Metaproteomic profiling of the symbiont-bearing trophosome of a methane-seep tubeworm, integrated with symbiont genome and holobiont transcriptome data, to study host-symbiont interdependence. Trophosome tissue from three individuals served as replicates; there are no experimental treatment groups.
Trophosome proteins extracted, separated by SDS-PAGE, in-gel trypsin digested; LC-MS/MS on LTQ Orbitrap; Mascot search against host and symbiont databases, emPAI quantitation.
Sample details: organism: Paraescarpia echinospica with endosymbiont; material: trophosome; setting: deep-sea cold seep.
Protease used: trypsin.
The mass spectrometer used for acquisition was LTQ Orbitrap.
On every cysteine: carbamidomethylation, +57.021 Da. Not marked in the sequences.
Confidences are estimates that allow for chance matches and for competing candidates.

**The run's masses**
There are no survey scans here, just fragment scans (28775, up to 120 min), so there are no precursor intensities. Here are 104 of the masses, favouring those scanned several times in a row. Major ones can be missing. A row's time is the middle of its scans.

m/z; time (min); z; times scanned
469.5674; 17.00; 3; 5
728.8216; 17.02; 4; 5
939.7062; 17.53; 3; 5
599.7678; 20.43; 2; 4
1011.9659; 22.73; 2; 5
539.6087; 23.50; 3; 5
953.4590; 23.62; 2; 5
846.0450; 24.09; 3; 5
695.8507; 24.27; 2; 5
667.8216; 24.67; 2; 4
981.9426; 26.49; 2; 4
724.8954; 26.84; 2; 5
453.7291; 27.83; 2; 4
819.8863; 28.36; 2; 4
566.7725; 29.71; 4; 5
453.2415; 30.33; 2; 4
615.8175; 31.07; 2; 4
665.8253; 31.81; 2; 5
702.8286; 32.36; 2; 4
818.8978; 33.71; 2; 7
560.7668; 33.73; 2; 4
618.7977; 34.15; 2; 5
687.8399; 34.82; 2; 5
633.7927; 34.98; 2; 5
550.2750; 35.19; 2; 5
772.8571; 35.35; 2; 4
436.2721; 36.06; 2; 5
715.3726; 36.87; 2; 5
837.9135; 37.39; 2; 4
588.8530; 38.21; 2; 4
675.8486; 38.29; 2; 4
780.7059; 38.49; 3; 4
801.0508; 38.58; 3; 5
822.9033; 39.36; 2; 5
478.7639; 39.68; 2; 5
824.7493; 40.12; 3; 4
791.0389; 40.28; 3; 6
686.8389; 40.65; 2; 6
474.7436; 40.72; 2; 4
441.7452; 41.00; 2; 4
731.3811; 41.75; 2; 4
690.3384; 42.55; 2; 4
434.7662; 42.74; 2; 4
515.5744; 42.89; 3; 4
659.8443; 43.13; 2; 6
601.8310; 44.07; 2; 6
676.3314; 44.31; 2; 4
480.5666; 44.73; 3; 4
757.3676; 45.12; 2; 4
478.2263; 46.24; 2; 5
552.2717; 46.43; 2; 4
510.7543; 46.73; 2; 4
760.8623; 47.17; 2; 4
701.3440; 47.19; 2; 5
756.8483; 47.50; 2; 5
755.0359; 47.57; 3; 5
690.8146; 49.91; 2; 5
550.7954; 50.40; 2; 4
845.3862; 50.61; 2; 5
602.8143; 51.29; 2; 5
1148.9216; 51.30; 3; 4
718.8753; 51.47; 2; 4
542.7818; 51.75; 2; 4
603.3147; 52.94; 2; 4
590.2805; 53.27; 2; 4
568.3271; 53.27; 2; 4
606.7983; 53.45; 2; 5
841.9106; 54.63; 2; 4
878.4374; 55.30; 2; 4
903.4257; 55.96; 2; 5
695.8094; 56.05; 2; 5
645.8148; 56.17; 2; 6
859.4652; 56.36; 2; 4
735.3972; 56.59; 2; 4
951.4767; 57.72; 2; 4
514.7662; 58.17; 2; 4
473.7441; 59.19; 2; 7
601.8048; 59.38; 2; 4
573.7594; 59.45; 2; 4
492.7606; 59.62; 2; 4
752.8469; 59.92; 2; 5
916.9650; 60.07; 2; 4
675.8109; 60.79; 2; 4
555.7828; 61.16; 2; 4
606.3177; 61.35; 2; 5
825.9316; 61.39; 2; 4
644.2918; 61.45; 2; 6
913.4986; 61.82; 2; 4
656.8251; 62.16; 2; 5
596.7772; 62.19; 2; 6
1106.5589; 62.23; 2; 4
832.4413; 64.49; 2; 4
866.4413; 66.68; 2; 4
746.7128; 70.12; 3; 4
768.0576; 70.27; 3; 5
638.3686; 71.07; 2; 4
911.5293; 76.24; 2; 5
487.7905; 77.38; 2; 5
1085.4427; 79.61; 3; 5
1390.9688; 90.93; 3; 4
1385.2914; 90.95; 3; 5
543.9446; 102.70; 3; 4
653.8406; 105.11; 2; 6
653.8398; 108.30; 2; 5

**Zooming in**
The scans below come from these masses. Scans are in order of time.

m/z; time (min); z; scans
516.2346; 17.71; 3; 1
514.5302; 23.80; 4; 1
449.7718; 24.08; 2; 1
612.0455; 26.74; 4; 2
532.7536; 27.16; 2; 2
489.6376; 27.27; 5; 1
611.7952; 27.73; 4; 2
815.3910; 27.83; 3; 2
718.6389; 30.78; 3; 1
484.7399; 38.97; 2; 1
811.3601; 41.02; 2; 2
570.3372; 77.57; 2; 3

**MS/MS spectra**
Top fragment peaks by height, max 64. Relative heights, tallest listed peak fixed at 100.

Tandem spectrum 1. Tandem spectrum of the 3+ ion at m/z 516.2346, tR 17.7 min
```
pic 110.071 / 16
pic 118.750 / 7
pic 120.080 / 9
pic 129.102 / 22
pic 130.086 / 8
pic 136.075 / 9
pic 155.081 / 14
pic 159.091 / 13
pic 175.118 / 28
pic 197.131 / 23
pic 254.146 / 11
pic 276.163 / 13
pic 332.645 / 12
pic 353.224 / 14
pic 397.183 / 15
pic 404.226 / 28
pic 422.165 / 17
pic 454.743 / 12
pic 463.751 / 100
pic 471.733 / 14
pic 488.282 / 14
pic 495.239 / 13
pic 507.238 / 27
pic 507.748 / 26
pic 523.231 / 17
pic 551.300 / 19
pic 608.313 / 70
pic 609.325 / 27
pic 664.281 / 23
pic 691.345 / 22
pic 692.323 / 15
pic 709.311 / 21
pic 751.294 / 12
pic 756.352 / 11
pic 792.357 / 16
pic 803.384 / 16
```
Labelled peaks:
mz,ion
175.118,y1
276.163,y2
404.226,y3
551.300,y4
608.313,y5
422.165,b3
664.281,b5
332.645,b5 2+
792.357,b6
110.071,immonium H
120.080,immonium F
Rank 1: M(+15.99)HHLEQM(+15.99)GFQTR (strong, 95%)

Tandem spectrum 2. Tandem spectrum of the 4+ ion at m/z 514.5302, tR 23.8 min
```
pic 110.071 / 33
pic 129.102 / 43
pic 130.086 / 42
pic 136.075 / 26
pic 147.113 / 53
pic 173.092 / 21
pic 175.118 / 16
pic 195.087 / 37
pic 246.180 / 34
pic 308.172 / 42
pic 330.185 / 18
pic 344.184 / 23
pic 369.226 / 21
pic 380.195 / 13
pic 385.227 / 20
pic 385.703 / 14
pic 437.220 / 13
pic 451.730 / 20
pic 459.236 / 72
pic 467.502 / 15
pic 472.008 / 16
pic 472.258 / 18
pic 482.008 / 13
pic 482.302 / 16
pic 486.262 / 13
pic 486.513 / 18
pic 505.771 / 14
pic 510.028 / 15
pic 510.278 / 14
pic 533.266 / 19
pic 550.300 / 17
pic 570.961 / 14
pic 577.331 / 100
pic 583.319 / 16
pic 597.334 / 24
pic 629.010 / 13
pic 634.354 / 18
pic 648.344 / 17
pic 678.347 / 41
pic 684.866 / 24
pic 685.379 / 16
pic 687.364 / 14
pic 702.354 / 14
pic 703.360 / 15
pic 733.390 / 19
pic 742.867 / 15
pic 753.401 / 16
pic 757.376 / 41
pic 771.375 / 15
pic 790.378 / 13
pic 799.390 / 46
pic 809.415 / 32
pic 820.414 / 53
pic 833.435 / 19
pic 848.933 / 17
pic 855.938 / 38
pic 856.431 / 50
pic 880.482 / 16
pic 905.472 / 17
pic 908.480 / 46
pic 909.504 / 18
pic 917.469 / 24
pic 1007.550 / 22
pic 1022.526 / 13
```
Labelled peaks:
mz,ion
147.113,y1
246.180,y2
577.331,y10 2+
385.227,y10 3+
634.354,y11 2+
684.866,y12 2+
753.401,y13 2+
583.319,y15 3+
629.010,y16 3+
472.008,y16 4+
486.262,y17 4+
308.172,b3
550.300,b5
687.364,b6
344.184,b6 2+
451.730,b8 2+
799.390,b14 2+
533.266,b14 3+
855.938,b15 2+
570.961,b15 3+
905.472,b16 2+
129.102,y1-H2O
130.086,y1-NH3
809.415,y14-NH3 2+
385.703,b7-H2O 2+
790.378,b14-H2O 2+
510.028,precursor-H2O 4+
510.278,precursor-NH3 4+
195.087,internal GH
380.195,internal HIE
437.220,internal GHIE
110.071,immonium H
472.258,y16 4+ iso1
486.513,y17 4+ iso1
Rank 1: LGHIEHTNPTDRPELVVK (very strong, 99%)

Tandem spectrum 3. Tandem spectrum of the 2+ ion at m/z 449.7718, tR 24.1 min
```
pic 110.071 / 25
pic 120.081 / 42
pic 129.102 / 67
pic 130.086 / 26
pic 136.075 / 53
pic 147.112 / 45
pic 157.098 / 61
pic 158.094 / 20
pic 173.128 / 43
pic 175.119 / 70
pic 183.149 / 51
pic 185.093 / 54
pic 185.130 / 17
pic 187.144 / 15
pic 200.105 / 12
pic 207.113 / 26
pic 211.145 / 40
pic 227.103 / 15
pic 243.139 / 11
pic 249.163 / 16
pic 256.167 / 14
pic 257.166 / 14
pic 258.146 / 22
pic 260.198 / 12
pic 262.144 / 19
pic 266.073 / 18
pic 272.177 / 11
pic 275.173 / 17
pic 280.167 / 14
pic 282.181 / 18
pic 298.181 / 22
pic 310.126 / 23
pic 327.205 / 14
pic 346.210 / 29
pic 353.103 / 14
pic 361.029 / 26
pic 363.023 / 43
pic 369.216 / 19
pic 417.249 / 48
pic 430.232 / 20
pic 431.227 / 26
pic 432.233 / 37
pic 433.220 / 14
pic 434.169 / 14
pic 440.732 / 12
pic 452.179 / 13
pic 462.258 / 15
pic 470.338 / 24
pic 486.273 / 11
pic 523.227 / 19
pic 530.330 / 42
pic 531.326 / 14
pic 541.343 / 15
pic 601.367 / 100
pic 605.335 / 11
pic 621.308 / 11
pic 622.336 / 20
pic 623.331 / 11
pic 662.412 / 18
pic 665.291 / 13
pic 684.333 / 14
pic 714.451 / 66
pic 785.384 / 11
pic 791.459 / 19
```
Labelled peaks:
mz,ion
147.112,y1
275.173,y2
346.210,y3
417.249,y4
530.330,y5
601.367,y6
714.451,y7
185.093,b2
298.181,b3
369.216,b4
129.102,y1-H2O
130.086,y1-NH3
258.146,y2-NH3
280.167,b3-H2O
157.098,a2
256.167,internal ALA
282.181,internal PLA
327.205,internal ALAA
Rank 1: SPLALAAQK (very strong, 99%)

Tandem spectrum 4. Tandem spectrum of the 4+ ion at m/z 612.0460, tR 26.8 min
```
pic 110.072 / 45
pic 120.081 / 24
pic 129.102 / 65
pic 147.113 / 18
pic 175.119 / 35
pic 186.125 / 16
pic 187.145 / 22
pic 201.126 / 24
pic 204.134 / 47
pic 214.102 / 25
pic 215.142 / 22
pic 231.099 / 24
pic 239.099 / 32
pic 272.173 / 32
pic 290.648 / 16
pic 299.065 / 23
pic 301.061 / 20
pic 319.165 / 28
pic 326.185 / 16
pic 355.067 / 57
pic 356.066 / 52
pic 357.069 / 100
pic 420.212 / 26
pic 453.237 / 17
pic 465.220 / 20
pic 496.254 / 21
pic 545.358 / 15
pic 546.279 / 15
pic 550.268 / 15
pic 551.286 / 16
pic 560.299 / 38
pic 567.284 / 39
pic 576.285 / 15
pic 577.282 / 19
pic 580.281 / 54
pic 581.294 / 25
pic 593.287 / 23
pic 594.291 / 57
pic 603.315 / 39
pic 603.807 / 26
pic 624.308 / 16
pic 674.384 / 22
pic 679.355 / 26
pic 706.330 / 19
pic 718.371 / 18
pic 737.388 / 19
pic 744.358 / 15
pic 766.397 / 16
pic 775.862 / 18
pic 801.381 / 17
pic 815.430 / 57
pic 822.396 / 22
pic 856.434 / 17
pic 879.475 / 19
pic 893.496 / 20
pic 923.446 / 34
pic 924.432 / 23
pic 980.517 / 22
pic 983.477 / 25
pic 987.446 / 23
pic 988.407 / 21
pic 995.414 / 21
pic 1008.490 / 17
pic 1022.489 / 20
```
Labelled peaks:
mz,ion
147.113,y1
204.134,y2
319.165,y3
420.212,y4
567.284,y5
775.862,y14 2+
186.125,b2
580.281,b5
290.648,b5 2+
679.355,b6
893.496,b8
453.237,b12 3+
577.282,b16 3+
129.102,y1-H2O
1022.489,y10-CH4SO
923.446,y17-H2O 2+
856.434,b16-H2O 2+
110.072,immonium H
120.081,immonium F
Rank 1: GKEQHVTLPTHEVGESM(+15.99)FTDGK as its M+2 isotope (strong, 95%)

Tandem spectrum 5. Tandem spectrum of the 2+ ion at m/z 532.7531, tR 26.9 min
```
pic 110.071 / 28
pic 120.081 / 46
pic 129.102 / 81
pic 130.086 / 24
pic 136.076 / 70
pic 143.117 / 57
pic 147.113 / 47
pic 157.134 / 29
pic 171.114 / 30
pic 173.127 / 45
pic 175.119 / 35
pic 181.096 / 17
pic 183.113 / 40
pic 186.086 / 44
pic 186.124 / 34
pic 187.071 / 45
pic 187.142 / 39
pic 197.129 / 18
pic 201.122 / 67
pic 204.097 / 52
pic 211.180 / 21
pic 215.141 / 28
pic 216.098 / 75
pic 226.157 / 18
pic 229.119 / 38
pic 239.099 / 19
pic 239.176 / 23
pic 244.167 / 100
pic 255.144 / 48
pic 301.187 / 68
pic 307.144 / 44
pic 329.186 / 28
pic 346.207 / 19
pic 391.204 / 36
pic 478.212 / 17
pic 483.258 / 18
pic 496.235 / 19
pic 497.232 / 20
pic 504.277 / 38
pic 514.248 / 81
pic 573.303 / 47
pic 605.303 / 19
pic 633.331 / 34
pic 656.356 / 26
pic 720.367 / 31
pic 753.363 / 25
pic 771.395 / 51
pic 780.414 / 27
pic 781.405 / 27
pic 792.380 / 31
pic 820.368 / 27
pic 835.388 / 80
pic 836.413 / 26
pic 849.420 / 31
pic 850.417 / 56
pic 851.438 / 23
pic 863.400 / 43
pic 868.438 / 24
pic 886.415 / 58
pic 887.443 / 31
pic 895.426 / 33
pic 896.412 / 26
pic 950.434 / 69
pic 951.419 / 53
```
Labelled peaks:
mz,ion
147.113,y1
244.167,y2
391.204,y3
504.277,y4
633.331,y5
720.367,y6
835.388,y7
229.119,b2
129.102,y1-H2O
130.086,y1-NH3
226.157,y2-H2O
771.395,y7-CH4SO
886.415,y8-CH4SO
201.122,a2
Rank 1: LDDSELM(+15.99)PK as its M+1 isotope (very strong, 99%)

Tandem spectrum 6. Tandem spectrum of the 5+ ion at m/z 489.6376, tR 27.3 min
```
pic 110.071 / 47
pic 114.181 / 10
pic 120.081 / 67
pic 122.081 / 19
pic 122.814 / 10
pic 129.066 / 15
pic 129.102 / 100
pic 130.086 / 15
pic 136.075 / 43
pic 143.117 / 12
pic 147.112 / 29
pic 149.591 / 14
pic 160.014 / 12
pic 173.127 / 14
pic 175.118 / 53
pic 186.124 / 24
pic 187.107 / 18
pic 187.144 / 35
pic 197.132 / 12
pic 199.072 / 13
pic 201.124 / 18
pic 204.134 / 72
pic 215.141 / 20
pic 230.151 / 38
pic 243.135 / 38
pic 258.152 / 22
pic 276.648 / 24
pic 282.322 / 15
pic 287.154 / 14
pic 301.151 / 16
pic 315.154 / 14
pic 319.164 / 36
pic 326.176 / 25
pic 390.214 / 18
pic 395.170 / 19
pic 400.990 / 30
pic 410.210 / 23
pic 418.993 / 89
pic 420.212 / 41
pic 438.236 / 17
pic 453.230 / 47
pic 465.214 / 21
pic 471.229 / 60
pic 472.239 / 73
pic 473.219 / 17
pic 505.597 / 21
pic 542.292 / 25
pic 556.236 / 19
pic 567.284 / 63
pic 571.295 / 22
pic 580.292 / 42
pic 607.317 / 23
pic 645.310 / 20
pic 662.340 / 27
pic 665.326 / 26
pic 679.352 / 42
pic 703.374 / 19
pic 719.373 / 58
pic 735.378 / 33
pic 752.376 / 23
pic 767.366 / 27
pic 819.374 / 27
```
Labelled peaks:
mz,ion
147.112,y1
204.134,y2
319.164,y3
420.212,y4
567.284,y5
186.124,b2
580.292,b5
679.352,b6
453.230,b12 3+
129.102,y1-H2O
130.086,y1-NH3
187.107,y2-NH3
301.151,y3-H2O
438.236,b8-H2O 2+
395.170,internal EQH
465.214,internal PTHE
110.071,immonium H
120.081,immonium F
Rank 1: GKEQHVTLPTHEVGESM(+15.99)FTDGK as its M+1 isotope (strong, 85%)

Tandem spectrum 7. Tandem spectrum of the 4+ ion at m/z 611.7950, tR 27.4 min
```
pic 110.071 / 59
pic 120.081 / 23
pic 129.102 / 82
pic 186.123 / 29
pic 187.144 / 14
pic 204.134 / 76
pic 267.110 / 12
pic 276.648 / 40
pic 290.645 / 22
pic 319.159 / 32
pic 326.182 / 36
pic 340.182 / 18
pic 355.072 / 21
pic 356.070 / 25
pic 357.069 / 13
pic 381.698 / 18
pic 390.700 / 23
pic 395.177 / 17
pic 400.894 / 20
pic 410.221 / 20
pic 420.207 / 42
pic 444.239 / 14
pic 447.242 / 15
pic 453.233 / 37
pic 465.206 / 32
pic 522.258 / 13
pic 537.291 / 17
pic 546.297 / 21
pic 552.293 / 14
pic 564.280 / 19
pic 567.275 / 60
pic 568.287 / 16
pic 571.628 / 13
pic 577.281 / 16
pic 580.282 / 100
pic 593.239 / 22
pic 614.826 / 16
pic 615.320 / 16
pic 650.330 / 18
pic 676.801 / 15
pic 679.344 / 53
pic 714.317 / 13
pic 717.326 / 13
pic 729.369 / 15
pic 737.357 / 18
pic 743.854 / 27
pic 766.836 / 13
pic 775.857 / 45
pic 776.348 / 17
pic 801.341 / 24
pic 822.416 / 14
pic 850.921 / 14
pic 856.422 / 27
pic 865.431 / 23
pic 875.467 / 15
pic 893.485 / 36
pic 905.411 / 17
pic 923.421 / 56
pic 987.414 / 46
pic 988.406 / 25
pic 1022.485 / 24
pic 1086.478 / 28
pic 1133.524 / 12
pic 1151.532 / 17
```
Labelled peaks:
mz,ion
204.134,y2
319.159,y3
420.207,y4
567.275,y5
714.317,y6
801.341,y7
987.414,y9
1086.478,y10
676.801,y12 2+
775.857,y14 2+
186.123,b2
580.282,b5
290.645,b5 2+
679.344,b6
340.182,b6 2+
390.700,b7 2+
893.485,b8
447.242,b8 2+
546.297,b10 2+
614.826,b11 2+
410.221,b11 3+
453.233,b12 3+
865.431,b16 2+
577.281,b16 3+
129.102,y1-H2O
766.836,y14-H2O 2+
923.421,y17-H2O 2+
381.698,b7-H2O 2+
875.467,b8-H2O
537.291,b10-H2O 2+
856.422,b16-H2O 2+
267.110,internal HE
465.206,internal PTHE
564.280,internal PTHEV
110.071,immonium H
120.081,immonium F
Rank 1: GKEQHVTLPTHEVGESM(+15.99)FTDGK as its M+1 isotope (very strong, 99%)

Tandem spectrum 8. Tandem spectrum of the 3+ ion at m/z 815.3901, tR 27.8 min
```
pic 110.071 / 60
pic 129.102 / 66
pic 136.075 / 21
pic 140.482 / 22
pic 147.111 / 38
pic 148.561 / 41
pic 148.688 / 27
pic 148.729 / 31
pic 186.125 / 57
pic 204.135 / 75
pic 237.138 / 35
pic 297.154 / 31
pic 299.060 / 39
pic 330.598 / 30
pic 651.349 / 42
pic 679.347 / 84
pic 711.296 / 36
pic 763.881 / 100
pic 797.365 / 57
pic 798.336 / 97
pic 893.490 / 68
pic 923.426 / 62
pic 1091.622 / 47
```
Labelled peaks:
mz,ion
147.111,y1
204.135,y2
186.125,b2
679.347,b6
893.490,b8
129.102,y1-H2O
923.426,y17-H2O 2+
297.154,b3-H2O
237.138,internal HV
110.071,immonium H
Rank 1: GKEQHVTLPTHEVGESM(+15.99)FTDGK as its M+1 isotope (weak, 60%)

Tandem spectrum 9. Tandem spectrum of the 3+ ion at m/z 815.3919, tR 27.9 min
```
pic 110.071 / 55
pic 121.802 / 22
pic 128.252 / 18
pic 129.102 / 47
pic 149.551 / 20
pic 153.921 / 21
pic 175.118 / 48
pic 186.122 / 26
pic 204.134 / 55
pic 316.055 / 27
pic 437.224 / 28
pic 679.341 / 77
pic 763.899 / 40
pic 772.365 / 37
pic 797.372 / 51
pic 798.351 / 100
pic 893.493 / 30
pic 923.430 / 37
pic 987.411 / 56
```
Labelled peaks:
mz,ion
204.134,y2
987.411,y9
186.122,b2
679.341,b6
893.493,b8
129.102,y1-H2O
923.430,y17-H2O 2+
110.071,immonium H
Rank 1: GKEQHVTLPTHEVGESM(+15.99)FTDGK as its M+1 isotope (weak, 60%)

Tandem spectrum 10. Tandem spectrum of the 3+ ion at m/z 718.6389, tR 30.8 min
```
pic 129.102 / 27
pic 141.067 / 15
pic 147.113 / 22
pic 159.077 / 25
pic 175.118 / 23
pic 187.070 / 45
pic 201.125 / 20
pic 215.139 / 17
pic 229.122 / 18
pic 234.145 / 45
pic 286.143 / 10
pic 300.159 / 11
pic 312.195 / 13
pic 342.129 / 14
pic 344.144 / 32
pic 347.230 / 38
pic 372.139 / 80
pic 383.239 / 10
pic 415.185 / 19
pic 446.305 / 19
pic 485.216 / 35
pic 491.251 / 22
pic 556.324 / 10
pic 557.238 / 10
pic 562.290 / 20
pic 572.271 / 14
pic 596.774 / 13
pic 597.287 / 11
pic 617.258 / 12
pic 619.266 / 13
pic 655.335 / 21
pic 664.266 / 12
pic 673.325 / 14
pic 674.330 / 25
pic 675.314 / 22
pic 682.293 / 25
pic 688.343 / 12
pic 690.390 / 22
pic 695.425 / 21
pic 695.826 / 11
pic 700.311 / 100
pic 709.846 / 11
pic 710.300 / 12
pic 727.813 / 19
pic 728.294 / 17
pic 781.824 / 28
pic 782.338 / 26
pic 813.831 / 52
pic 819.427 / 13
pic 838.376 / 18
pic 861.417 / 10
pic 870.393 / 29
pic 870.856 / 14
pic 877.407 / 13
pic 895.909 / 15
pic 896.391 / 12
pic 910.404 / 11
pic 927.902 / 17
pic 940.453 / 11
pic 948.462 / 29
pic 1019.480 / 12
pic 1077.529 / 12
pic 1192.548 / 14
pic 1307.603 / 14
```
Labelled peaks:
mz,ion
147.113,y1
491.251,y4
562.290,y5
690.390,y6
819.427,y7
948.462,y8
1077.529,y9
1192.548,y10
596.774,y10 2+
727.813,y12 2+
813.831,y14 2+
927.902,y16 2+
187.070,b2
300.159,b3
415.185,b4
700.311,b7
129.102,y1-H2O
682.293,b7-H2O
159.077,a2
286.143,internal DLG
Rank 1: GELDLGDM(+15.99)DDEEEKASQEK (very strong, 99%)

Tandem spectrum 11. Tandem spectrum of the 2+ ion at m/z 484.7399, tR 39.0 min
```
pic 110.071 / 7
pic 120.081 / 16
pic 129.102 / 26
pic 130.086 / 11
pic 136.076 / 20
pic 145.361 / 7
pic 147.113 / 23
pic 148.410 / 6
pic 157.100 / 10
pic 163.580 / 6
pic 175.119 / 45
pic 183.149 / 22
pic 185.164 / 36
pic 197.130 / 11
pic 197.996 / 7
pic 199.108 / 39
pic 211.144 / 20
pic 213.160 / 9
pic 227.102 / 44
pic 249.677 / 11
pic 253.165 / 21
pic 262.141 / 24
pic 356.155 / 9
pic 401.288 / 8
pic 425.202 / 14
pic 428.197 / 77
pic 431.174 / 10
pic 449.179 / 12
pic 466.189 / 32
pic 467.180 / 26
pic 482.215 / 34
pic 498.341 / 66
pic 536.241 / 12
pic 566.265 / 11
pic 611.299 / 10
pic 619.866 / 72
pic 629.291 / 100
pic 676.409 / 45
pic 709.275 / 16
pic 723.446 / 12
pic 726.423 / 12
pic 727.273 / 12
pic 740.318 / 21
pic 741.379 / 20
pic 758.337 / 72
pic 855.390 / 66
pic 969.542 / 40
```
Labelled peaks:
mz,ion
147.113,y1
262.141,y2
425.202,y3
629.291,y5
758.337,y6
855.390,y7
428.197,y7 2+
211.144,b2
129.102,y1-H2O
130.086,y1-NH3
740.318,y6-H2O
183.149,a2
120.081,immonium F
136.076,immonium Y
Rank 1: LPEFGYDK (very strong, 99%)

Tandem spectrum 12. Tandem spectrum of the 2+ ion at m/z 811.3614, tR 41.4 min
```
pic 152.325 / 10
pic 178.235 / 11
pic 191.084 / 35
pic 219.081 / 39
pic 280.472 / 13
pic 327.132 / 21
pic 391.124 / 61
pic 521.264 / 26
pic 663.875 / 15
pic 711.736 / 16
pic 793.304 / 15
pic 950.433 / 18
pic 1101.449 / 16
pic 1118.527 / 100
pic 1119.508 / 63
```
Labelled peaks:
mz,ion
521.264,y5
950.433,y8
1118.527,y10
219.081,b2
391.124,b4
1101.449,b10
327.132,b4-CH4SO
191.084,a2
Rank 1: M(+15.99)AGDLPANWEEASSK (strong, 90%)

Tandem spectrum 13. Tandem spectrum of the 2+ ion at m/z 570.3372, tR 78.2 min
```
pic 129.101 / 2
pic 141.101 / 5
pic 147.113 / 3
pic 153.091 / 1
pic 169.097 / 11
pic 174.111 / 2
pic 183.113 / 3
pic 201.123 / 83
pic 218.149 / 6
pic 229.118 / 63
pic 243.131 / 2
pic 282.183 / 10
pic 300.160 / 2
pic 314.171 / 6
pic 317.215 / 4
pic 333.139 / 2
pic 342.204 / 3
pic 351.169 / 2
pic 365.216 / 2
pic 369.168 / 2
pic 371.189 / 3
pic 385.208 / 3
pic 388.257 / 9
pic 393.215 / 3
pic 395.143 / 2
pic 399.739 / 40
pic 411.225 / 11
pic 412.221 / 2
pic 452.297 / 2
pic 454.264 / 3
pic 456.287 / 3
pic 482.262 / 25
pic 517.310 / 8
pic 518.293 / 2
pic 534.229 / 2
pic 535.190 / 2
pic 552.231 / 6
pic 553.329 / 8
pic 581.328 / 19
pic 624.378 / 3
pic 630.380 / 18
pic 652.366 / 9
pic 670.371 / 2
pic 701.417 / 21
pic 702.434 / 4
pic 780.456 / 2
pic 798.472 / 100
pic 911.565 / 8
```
Labelled peaks:
mz,ion
147.113,y1
218.149,y2
317.215,y3
388.257,y4
630.380,y6
701.417,y7
798.472,y8
399.739,y8 2+
911.565,y9
456.287,y9 2+
229.118,b2
342.204,b3
129.101,y1-H2O
780.456,y8-H2O
201.123,a2
141.101,internal PA-CO
169.097,internal PA
243.131,internal LE
282.183,internal LPA
314.171,internal ALE
371.189,internal EAVA
385.208,internal ALEA
411.225,internal PALE
482.262,internal PALEA
581.328,internal PALEAV
Rank 1: DLLPALEAVAK (very strong, 99%)

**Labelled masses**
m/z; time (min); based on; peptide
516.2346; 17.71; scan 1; M(+15.99)HHLEQM(+15.99)GFQTR
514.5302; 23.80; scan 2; LGHIEHTNPTDRPELVVK
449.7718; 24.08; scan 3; SPLALAAQK
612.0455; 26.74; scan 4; GKEQHVTLPTHEVGESM(+15.99)FTDGK as its M+2 isotope
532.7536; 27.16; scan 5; LDDSELM(+15.99)PK as its M+1 isotope
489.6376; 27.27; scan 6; GKEQHVTLPTHEVGESM(+15.99)FTDGK as its M+1 isotope
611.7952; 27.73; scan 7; GKEQHVTLPTHEVGESM(+15.99)FTDGK as its M+1 isotope
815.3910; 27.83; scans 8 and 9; GKEQHVTLPTHEVGESM(+15.99)FTDGK as its M+1 isotope (uncertain)
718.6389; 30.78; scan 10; GELDLGDM(+15.99)DDEEEKASQEK
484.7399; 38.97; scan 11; LPEFGYDK
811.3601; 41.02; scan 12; M(+15.99)AGDLPANWEEASSK
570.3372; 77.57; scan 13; DLLPALEAVAK